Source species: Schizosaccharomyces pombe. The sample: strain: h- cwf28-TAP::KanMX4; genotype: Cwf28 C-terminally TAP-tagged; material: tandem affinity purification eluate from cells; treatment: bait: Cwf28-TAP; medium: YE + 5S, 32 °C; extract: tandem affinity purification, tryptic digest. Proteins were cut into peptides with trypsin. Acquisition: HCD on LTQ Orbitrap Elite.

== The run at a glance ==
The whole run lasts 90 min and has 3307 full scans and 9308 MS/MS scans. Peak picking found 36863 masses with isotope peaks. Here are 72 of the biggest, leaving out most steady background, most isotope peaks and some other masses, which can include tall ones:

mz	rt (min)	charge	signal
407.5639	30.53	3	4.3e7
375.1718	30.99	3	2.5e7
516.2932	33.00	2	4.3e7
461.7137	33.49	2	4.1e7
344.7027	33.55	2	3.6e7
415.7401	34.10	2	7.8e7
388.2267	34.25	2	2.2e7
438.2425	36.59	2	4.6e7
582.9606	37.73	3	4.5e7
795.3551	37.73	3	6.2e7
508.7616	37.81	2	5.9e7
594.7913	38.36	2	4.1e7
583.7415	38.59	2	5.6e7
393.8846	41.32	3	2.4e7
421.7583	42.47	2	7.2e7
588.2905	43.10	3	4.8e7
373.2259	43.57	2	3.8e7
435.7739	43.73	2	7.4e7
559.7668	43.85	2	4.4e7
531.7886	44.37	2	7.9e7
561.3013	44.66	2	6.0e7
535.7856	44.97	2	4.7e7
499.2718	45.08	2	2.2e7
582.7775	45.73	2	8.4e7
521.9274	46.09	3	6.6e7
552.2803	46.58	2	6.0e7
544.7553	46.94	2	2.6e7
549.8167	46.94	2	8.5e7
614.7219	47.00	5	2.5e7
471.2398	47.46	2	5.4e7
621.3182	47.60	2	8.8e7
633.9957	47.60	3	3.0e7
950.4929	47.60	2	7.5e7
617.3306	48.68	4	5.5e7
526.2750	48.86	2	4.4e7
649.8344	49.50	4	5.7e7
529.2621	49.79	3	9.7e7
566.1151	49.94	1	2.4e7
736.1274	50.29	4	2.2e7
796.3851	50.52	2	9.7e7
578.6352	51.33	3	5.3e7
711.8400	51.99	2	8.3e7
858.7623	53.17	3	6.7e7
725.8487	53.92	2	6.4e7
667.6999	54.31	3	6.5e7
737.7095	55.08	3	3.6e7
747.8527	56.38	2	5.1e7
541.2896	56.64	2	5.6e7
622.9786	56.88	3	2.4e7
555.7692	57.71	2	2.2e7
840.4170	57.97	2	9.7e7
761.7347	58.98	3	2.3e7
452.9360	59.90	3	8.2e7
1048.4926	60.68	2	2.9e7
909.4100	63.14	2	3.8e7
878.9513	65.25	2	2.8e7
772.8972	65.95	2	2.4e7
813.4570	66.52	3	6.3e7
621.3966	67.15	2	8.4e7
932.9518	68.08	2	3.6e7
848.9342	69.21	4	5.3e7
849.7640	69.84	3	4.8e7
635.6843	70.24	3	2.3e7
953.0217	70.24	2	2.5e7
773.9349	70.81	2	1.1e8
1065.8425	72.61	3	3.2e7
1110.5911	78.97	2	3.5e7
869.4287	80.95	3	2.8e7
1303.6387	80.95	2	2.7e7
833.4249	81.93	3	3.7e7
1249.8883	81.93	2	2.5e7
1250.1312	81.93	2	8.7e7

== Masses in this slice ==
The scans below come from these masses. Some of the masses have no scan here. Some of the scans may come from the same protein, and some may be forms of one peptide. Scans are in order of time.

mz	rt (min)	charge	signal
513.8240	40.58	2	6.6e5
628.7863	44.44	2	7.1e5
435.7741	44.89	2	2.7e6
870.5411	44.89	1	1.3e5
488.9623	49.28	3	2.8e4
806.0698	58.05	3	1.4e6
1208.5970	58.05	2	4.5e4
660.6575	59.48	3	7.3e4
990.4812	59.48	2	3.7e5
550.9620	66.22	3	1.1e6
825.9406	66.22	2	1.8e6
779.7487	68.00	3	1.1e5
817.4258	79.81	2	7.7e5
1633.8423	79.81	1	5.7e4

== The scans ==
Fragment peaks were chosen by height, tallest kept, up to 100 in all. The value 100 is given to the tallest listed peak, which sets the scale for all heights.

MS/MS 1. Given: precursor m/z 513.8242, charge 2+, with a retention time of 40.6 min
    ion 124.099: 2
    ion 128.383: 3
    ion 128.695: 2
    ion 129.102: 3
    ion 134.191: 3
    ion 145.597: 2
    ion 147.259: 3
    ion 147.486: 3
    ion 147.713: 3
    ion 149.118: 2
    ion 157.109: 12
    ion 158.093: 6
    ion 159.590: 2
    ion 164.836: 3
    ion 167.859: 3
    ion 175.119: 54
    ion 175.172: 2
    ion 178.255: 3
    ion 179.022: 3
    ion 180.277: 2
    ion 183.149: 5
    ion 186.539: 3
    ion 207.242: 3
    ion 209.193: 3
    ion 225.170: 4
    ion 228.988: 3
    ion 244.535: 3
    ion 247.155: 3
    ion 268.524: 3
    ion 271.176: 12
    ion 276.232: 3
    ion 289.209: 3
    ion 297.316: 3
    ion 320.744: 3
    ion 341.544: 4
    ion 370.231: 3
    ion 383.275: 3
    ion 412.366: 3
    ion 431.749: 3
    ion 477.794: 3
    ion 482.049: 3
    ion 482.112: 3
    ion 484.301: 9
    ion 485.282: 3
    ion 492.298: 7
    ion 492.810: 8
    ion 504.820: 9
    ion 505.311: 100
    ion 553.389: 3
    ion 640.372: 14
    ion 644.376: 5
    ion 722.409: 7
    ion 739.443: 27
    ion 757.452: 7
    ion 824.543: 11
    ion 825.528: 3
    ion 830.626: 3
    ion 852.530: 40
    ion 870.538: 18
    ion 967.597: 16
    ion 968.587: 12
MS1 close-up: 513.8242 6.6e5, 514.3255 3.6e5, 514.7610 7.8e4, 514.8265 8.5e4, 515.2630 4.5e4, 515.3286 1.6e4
Fragment annotation: 505.311 -> prec-17(2+), 175.119 -> y1, 852.530 -> b7, 739.443 -> b6, 870.538 -> y7, 640.372 -> b5, 157.109 -> y1-18, 271.176 -> y2-17, 504.820 -> prec-18(2+), 757.452 -> y6, 722.409 -> b6-17, 158.093 -> y1-17, 644.376 -> y5, 370.231 -> b6(2+), 383.275 -> b3
Rank 1: RLIEQVIR
Confidence: 99%
Could also be: none close
Source protein: Pre-mRNA-processing factor 19 (prp19, O14011)

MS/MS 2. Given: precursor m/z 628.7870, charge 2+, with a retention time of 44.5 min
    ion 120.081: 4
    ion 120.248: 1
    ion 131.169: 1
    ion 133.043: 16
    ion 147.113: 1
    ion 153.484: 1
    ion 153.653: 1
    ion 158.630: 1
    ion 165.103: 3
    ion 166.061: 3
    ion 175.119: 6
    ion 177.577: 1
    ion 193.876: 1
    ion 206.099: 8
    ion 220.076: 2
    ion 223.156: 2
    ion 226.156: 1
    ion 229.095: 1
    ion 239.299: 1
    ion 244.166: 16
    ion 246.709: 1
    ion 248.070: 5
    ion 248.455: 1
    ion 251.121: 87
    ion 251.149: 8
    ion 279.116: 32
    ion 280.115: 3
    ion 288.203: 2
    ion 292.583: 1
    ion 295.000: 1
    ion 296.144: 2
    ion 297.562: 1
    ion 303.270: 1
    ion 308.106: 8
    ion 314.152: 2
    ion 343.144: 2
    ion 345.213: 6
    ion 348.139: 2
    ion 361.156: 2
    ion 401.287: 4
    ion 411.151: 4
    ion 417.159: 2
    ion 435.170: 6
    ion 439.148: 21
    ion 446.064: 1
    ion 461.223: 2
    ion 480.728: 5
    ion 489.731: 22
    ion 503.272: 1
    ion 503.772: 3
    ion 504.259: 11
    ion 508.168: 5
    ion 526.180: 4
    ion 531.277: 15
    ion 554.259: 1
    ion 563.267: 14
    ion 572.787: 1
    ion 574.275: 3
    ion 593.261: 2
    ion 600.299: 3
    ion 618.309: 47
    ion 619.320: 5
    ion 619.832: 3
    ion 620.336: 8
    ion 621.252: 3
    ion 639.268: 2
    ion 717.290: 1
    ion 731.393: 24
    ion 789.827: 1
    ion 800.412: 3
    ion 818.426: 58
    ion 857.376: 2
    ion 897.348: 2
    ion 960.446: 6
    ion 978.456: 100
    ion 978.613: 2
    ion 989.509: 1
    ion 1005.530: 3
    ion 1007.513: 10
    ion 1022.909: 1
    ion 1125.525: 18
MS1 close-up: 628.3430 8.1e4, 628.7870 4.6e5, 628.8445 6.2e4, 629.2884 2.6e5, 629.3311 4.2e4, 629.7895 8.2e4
Fragment annotation: 978.456 -> y9, 251.121 -> a2, 818.426 -> y8, 618.309 -> y6, 279.116 -> b2, 731.393 -> y7, 489.731 -> y9(2+), 439.148 -> b3, 1125.525 -> y10, 244.166 -> y2, 133.043 -> immonium C(cam), 531.277 -> y5, 563.267 -> y10(2+), 308.106 -> int. FC[Carbamidomethyl], 345.213 -> y3, 960.446 -> y9-18, 508.168 -> b4-18, 248.070 -> int. C[Carbamidomethyl]S, 480.728 -> y9-18(2+), 526.180 -> b4, 411.151 -> a3, 120.081 -> immonium F, 800.412 -> y8-18, 621.252 -> b5-18, 600.299 -> y6-18, 639.268 -> b5, 361.156 -> int. C[Carbamidomethyl]SI, 220.076 -> int. C[Carbamidomethyl]S-28, 343.144 -> int. C[Carbamidomethyl]SI-18, 554.259 -> y10-18(2+), 147.113 -> y1, 226.156 -> y2-18
Rank 1: MFC[Carbamidomethyl]SISGETPK
Confidence: 99%
Could also be: none close
Source protein: Pre-mRNA-processing factor 19 (prp19, O14011)

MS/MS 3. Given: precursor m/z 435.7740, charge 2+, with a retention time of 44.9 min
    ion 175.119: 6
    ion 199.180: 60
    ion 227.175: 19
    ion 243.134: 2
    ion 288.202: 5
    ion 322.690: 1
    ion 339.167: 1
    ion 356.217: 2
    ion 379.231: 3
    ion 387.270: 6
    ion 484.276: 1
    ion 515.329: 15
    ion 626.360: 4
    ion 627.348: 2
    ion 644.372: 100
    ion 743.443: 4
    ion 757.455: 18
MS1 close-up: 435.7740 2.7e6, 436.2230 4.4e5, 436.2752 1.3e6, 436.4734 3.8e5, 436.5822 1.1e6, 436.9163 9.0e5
Compared with scan 1, this peptide measures about 156.10 Da lighter. Recurring here: that scan's y1, y5 and y6. Shifted by that mass: that scan's b3 to 227.175 (b2 here), b5 to 484.276 (b4 here).
Fragment annotation: 644.372 -> y5, 199.180 -> a2, 227.175 -> b2, 757.455 -> y6, 515.329 -> y4, 175.119 -> y1, 387.270 -> y3, 288.202 -> y2, 626.360 -> y5-18, 379.231 -> y6(2+), 356.217 -> b3, 243.134 -> int. IE, 627.348 -> y5-17, 484.276 -> b4, 322.690 -> y5(2+)
Rank 1: LIEQVIR
Confidence: 99%
Could also be: none close
Source protein: Pre-mRNA-processing factor 19 (prp19, O14011)

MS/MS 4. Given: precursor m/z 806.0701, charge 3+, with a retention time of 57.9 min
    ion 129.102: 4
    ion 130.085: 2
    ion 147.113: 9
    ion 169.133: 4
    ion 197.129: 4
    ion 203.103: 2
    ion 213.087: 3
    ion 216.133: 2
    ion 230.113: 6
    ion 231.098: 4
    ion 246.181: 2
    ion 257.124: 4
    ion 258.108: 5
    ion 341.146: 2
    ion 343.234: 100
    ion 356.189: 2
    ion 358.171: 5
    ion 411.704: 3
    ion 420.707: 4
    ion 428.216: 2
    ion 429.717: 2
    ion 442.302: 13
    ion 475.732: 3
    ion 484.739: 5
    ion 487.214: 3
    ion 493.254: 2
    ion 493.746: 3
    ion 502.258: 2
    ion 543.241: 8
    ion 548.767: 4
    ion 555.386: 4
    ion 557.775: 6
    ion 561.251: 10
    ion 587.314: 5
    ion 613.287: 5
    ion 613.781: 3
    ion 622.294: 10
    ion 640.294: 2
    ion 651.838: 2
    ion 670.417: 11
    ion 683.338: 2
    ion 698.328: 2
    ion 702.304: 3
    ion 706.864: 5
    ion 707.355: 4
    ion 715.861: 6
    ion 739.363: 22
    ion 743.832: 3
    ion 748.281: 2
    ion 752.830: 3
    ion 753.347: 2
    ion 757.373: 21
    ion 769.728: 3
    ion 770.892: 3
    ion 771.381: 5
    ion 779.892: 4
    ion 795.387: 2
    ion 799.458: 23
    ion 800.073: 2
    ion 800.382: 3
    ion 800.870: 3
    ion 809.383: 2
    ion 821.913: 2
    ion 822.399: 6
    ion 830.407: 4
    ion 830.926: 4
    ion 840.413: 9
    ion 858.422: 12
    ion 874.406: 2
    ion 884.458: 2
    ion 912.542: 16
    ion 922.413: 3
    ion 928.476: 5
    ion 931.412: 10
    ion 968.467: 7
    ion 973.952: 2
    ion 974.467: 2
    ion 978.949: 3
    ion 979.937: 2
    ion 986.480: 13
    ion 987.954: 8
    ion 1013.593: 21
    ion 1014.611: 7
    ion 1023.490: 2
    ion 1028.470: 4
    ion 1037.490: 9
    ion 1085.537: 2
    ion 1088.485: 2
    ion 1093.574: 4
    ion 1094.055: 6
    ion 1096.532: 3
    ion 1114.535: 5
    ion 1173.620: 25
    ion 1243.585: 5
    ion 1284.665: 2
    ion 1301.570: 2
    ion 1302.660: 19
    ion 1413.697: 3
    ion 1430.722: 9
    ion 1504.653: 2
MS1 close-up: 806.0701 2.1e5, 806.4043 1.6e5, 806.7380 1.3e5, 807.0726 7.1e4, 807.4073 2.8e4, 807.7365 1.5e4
Fragment annotation: 343.234 -> y3, 1173.620 -> y10, 799.458 -> y7, 739.363 -> b7-18, 757.373 -> b7, 1013.593 -> y9, 1302.660 -> y11, 912.542 -> y8, 442.302 -> y4, 986.480 -> b9, 858.422 -> b8, 670.417 -> y6, 622.294 -> b11(2+), 561.251 -> b5, 931.412 -> b16(2+), 147.113 -> y1, 1430.722 -> y12, 840.413 -> b8-18, 1037.490 -> b18(2+), 987.954 -> b17(2+), 543.241 -> b5-18, 968.467 -> b9-18, 715.861 -> y12(2+), 230.113 -> int. TQ, 557.775 -> b10(2+), 587.314 -> y10(2+), 484.739 -> b9-18(2+), 613.287 -> b11-18(2+), 706.864 -> y12-18(2+), 1114.535 -> b10, 1243.585 -> b11, 928.476 -> y16(2+), 258.108 -> int. QE, 358.171 -> int. TQQ, 771.381 -> y13-17(2+), 197.129 -> int. PV, 231.098 -> b2, 420.707 -> b8-18(2+), 129.102 -> y1-18, 707.355 -> y12-17(2+), 169.133 -> int. PV-28, 1028.470 -> b18-18(2+), 555.386 -> y5, 830.407 -> y14(2+), 779.892 -> y13(2+), 548.767 -> b10-18(2+), 257.124 -> int. QQ, 487.214 -> int. TQQE, 613.781 -> b11-17(2+), 213.087 -> b2-18, 743.832 -> b13-18(2+), 978.949 -> b17-18(2+), 752.830 -> b13(2+), 702.304 -> b12(2+), 770.892 -> y13-18(2+), 493.746 -> b9(2+), 1096.532 -> b10-18, 1413.697 -> y12-17, 922.413 -> b16-18(2+), 800.382 -> prec-17(3+), 800.870 -> b14-17(2+), 216.133 -> int. SK, 130.085 -> y1-17, 428.216 -> b4-18, 809.383 -> b14(2+), 640.294 -> b6-18, 821.913 -> y14-17(2+), 683.338 -> int. PVTQQE, 246.181 -> y2, 651.838 -> y11(2+), 1504.653 -> b13, 429.717 -> b8(2+), 1284.665 -> y11-18, 800.073 -> prec-18(3+), 203.103 -> a2
Rank 1: ETSKDPVTQQEC[Carbamidomethyl]TLEDLVPVK
Confidence: 99%
Could also be: none close
Source protein: Pre-mRNA-processing factor 19 (prp19, O14011)

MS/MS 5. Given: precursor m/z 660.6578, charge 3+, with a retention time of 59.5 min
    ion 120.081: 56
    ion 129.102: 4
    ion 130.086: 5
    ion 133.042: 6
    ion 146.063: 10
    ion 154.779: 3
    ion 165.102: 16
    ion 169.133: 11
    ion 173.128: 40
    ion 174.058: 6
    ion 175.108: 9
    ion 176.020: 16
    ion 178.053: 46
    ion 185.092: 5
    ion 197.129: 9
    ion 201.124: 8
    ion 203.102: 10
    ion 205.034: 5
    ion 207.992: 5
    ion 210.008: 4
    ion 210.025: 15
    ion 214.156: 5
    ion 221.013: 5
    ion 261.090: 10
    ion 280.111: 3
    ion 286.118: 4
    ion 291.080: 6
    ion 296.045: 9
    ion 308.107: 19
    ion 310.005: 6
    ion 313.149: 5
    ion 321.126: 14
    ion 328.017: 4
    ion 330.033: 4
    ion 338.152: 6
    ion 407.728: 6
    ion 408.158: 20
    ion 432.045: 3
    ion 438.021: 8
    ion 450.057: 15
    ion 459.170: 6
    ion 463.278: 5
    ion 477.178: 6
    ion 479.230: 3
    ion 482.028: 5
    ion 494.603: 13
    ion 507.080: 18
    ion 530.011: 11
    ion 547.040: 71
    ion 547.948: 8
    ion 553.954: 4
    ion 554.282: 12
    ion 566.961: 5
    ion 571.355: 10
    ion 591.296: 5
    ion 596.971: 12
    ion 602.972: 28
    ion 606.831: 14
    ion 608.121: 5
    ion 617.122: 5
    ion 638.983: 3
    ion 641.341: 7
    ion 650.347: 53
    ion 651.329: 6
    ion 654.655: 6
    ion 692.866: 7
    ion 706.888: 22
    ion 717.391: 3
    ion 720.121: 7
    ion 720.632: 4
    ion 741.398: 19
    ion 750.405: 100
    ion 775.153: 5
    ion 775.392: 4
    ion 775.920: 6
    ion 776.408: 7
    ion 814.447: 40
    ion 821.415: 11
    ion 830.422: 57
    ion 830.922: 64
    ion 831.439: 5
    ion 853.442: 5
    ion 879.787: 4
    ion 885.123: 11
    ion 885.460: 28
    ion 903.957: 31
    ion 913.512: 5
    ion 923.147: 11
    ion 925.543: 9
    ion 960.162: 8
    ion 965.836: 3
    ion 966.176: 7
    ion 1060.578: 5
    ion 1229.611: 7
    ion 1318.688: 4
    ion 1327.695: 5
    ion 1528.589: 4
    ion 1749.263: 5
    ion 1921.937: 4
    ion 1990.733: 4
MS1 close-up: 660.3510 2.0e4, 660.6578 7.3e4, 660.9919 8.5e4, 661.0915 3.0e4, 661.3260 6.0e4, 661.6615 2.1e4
Fragment annotation: 750.405 -> y14(2+), 830.922 -> y15(2+) iso1, 830.422 -> y15(2+), 120.081 -> immonium F, 650.347 -> y12(2+), 903.957 -> y16(2+), 602.972 -> y16(3+), 706.888 -> y13(2+), 741.398 -> y14-18(2+), 606.831 -> y11(2+), 321.126 -> b2, 821.415 -> y15-18(2+), 571.355 -> y5, 146.063 -> a1, 925.543 -> y8, 641.341 -> y12-18(2+), 654.655 -> prec-18(3+), 174.058 -> b1, 133.042 -> immonium C(cam), 463.278 -> y8(2+)
Rank 1: [Acetyl]-MFC[Carbamidomethyl]SISGETPKEPVISR
Confidence: 99%
Could also be: none close
Source protein: Pre-mRNA-processing factor 19 (prp19, O14011)

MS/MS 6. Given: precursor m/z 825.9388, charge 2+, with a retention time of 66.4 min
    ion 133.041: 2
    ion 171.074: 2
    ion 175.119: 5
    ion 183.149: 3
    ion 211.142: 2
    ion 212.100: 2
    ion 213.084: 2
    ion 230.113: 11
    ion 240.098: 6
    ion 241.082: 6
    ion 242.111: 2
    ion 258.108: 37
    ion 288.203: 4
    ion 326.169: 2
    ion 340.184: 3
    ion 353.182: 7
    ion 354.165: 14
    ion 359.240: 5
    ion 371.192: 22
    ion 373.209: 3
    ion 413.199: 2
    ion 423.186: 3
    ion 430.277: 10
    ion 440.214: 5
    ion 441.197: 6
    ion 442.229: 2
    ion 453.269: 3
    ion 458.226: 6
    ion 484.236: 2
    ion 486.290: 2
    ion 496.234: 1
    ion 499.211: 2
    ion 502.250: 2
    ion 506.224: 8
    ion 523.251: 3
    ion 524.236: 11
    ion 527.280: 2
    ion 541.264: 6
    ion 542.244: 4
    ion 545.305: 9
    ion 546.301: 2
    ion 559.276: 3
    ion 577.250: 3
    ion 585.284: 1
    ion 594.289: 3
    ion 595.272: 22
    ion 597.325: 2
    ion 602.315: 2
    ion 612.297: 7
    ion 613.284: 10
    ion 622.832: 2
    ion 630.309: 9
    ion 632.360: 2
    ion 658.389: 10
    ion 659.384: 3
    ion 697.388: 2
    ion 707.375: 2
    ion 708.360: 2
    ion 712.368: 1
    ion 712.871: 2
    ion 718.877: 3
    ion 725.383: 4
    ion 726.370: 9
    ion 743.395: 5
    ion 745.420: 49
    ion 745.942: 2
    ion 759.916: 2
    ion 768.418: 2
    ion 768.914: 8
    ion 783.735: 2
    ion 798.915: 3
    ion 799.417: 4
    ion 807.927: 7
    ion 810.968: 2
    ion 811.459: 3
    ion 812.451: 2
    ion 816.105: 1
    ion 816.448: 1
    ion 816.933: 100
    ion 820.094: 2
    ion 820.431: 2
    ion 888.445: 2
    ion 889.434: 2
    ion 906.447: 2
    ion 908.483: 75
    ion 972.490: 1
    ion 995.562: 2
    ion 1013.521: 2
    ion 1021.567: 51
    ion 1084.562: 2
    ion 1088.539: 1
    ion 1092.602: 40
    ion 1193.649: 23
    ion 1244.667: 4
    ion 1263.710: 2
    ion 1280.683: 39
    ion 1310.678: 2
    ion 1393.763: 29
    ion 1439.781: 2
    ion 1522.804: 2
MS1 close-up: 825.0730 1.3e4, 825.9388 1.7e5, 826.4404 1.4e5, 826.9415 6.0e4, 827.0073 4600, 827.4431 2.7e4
Fragment annotation: 816.933 -> prec-18(2+), 908.483 -> y8, 1021.567 -> y9, 745.420 -> y7, 1092.602 -> y10, 1280.683 -> y12, 258.108 -> b2, 1393.763 -> y13, 1193.649 -> y11, 371.192 -> b3, 354.165 -> b3-17, 230.113 -> a2, 658.389 -> y6, 613.284 -> b6-17, 430.277 -> y4, 726.370 -> b7-17, 630.309 -> b6, 545.305 -> y5, 612.297 -> b6-18, 353.182 -> b3-18, 240.098 -> b2-18, 241.082 -> b2-17, 441.197 -> b4-17, 541.264 -> b5-18, 458.226 -> b4, 440.214 -> b4-18, 743.395 -> b7, 175.119 -> y1, 359.240 -> y3, 725.383 -> b7-18, 288.203 -> y2, 542.244 -> b5-17, 373.209 -> y7(2+), 559.276 -> b5, 888.445 -> b8-18, 889.434 -> b8-17, 697.388 -> y13(2+), 597.325 -> y11(2+), 1522.804 -> y14, 906.447 -> b8, 602.315 -> a6
Rank 1: QELSTALYSLDAALR
Confidence: 99%
Could also be: none close
Source protein: Pre-mRNA-processing factor 19 (prp19, O14011)

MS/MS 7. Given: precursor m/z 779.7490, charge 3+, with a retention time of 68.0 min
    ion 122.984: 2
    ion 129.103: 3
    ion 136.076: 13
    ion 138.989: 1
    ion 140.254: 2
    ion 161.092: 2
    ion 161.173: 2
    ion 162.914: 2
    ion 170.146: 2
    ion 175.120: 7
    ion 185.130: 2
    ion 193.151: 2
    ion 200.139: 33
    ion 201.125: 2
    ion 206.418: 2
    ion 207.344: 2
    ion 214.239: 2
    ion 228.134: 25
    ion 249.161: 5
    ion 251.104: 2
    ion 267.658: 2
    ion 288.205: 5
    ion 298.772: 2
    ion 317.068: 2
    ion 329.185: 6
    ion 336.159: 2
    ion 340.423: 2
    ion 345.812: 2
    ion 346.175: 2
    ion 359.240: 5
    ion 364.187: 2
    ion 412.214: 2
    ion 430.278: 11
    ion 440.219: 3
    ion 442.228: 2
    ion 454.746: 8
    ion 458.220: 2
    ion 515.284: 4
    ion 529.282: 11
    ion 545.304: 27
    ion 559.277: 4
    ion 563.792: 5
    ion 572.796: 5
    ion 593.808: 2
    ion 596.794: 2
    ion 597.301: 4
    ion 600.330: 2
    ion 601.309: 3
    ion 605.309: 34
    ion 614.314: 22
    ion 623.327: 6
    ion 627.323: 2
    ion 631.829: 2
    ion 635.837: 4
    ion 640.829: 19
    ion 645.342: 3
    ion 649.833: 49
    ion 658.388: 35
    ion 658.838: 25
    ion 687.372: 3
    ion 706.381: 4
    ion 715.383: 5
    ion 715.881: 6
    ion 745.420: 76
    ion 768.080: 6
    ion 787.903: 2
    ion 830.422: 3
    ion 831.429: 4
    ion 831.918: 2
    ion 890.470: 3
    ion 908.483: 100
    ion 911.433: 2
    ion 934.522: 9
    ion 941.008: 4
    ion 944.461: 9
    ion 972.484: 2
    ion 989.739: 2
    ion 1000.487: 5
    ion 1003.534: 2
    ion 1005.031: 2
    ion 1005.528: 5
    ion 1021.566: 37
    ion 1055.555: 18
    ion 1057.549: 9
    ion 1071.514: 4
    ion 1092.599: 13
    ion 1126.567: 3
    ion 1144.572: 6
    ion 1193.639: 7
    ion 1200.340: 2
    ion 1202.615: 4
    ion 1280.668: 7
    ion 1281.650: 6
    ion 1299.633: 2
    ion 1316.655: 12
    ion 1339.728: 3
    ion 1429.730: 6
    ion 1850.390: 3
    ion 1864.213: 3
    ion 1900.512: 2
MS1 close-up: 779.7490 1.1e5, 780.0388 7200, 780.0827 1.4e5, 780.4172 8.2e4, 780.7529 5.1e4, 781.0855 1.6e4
Against scan 6, this peptide measures about 686.36 Da heavier. Recurring here: that scan's y5, y6, y7, y8, y9, y10, y11 and y12. Shifted by that mass: scan 6's b2 to 944.461 (b8 here), b3 to 1057.549 (b9 here), b4 to 1144.572 (b10 here), b6 to 1316.655 (b12 here), b7 to 1429.730 (b13 here).
Fragment annotation: 908.483 -> y8, 745.420 -> y7, 649.833 -> b12-18(2+), 1021.566 -> y9, 658.388 -> y6, 200.139 -> a2, 545.304 -> y5, 658.838 -> b12(2+), 228.134 -> b2, 614.314 -> b11-18(2+), 1055.555 -> y19(2+), 1092.599 -> y10, 136.076 -> immonium Y, 1316.655 -> b12, 430.278 -> y4, 529.282 -> b9(2+), 1057.549 -> b9, 944.461 -> b8, 454.746 -> y8(2+), 1193.639 -> y11, 1280.668 -> y12, 175.120 -> y1, 715.881 -> b13(2+) iso1, 1429.730 -> b13, 623.327 -> b11(2+), 1144.572 -> b10, 329.185 -> b3, 359.240 -> y3, 1005.528 -> y18(2+) iso1, 288.205 -> y2, 563.792 -> b10-18(2+), 572.796 -> b10(2+), 715.383 -> b13(2+), 559.277 -> b5, 831.429 -> b15-18(2+), 706.381 -> b13-18(2+), 687.372 -> b6, 440.219 -> b4-18, 890.470 -> y8-18, 1126.567 -> b10-18, 631.829 -> y12-18(2+), 1299.633 -> b12-17, 831.918 -> b15-17(2+), 364.187 -> int. LYS, 1005.031 -> y18(2+), 201.125 -> int. LS, 787.903 -> b14-18(2+), 251.104 -> int. YS, 346.175 -> int. LYS-18, 458.220 -> b4, 185.130 -> int. AL
Rank 1: NLTETKQELSTALYSLDAALR
Confidence: 99%
Could also be: none close
Source protein: Pre-mRNA-processing factor 19 (prp19, O14011)

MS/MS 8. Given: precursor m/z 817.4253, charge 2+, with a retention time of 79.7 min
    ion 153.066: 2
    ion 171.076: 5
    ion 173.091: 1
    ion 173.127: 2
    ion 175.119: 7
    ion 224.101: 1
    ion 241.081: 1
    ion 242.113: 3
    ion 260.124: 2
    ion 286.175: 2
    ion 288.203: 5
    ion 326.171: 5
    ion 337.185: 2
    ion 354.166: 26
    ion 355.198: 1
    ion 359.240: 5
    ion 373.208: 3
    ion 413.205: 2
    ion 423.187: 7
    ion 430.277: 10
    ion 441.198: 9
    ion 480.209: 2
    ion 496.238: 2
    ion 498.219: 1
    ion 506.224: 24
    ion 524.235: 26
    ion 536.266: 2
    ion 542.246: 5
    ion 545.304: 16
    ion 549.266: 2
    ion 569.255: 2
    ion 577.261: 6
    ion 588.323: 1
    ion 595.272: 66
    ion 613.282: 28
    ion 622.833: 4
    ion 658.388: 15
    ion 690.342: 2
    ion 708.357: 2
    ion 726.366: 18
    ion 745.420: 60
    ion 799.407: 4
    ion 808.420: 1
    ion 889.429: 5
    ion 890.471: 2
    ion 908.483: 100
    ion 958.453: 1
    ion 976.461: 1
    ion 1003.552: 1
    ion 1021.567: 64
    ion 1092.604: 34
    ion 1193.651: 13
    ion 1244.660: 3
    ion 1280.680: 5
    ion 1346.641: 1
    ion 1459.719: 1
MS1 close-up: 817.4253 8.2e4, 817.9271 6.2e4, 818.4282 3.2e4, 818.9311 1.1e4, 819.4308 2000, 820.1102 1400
Relative to scan 6, the neutral mass is about 17.03 Da lighter. Shared peaks include that scan's y5, y6, y7, y8, y9, y10, y11 and y12. Moved by the same mass: scan 6's b2 to 241.081, b3 to 354.166, b4 to 441.198, b5 to 542.246, b6 to 613.282.
Fragment annotation: 908.483 -> y8, 595.272 -> b6-18, 1021.567 -> y9, 745.420 -> y7, 1092.604 -> y10, 613.282 -> b6, 524.235 -> b5-18, 354.166 -> b3, 726.366 -> b7, 545.304 -> y5, 658.388 -> y6, 1193.651 -> y11, 430.277 -> y4, 441.198 -> b4, 423.187 -> b4-18, 175.119 -> y1, 326.171 -> a3, 288.203 -> y2, 542.246 -> b5, 359.240 -> y3, 889.429 -> b8, 1280.680 -> y12, 242.113 -> int. STA-18, 373.208 -> int. LSTA, 890.471 -> y8-18, 708.357 -> b7-18, 260.124 -> int. STA, 413.205 -> a4, 286.175 -> int. TAL, 173.091 -> int. TA, 588.323 -> y11-18(2+), 1003.552 -> y9-18, 976.461 -> b9, 958.453 -> b9-18, 808.420 -> prec-18(2+), 1346.641 -> b13, 1459.719 -> b14, 241.081 -> b2
Rank 1: [Gln->pyro-Glu]-QELSTALYSLDAALR
Confidence: 99%
Could also be: none close
Source protein: Pre-mRNA-processing factor 19 (prp19, O14011)

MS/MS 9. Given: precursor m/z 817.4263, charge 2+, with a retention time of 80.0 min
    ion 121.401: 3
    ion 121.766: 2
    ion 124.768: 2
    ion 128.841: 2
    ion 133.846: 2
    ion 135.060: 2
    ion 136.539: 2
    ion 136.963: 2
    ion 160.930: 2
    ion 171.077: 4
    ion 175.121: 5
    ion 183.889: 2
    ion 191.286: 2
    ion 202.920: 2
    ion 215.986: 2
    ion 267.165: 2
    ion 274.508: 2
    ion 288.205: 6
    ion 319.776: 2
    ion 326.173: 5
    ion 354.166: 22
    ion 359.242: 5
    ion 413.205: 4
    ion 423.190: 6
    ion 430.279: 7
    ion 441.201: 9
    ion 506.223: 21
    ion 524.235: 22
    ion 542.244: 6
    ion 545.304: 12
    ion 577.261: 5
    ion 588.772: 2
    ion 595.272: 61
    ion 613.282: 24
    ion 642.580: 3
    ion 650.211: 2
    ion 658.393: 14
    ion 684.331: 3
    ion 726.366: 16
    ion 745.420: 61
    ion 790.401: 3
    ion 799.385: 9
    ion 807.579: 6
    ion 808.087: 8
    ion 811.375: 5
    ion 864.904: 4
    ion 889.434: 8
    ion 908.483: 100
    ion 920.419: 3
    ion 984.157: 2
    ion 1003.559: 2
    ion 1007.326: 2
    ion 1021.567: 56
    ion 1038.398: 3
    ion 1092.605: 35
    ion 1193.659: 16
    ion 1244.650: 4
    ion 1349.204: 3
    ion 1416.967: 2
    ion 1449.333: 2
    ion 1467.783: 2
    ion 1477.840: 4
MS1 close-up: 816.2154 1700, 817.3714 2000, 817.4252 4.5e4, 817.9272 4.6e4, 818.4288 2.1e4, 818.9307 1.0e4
The same precursor as scan 8 and at about the same time. Shared peaks include scan 8's y4, y5, y6, y7, y8, y9, y10 and y11.
Fragment annotation: 908.483 -> y8, 595.272 -> b6-18, 745.420 -> y7, 1021.567 -> y9, 1092.605 -> y10, 613.282 -> b6, 354.166 -> b3, 524.235 -> b5-18, 1193.659 -> y11, 726.366 -> b7, 658.393 -> y6, 545.304 -> y5, 441.201 -> b4, 889.434 -> b8, 430.279 -> y4, 423.190 -> b4-18, 288.205 -> y2, 542.244 -> b5, 326.173 -> a3, 175.121 -> y1, 359.242 -> y3, 413.205 -> a4, 1003.559 -> y9-18
Rank 1: [Gln->pyro-Glu]-QELSTALYSLDAALR
Confidence: 99%
Could also be: none close
Source protein: Pre-mRNA-processing factor 19 (prp19, O14011)

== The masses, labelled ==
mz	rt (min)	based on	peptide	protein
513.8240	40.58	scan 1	RLIEQVIR	prp19
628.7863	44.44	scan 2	MFC[Carbamidomethyl]SISGETPK	prp19
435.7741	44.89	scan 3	LIEQVIR	prp19
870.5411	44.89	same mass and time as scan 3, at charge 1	LIEQVIR	prp19
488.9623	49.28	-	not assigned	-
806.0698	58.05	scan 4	ETSKDPVTQQEC[Carbamidomethyl]TLEDLVPVK	prp19
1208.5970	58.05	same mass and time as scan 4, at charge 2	ETSKDPVTQQEC[Carbamidomethyl]TLEDLVPVK	prp19
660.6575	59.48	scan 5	[Acetyl]-MFC[Carbamidomethyl]SISGETPKEPVISR	prp19
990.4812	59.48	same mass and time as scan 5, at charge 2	[Acetyl]-MFC[Carbamidomethyl]SISGETPKEPVISR	prp19
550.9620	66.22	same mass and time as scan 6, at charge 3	QELSTALYSLDAALR	prp19
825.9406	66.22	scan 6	QELSTALYSLDAALR	prp19
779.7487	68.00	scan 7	NLTETKQELSTALYSLDAALR	prp19
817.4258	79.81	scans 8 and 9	[Gln->pyro-Glu]-QELSTALYSLDAALR	prp19
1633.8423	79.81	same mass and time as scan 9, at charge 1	[Gln->pyro-Glu]-QELSTALYSLDAALR	prp19

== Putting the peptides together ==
- Scans 1, 2, 3, 4, 5, 6, 7, 8 and 9: 7 peptides of Pre-mRNA-processing factor 19 (prp19, O14011). These scans cover residues 1-17, 26-54 and 93-113 of its 488 residues.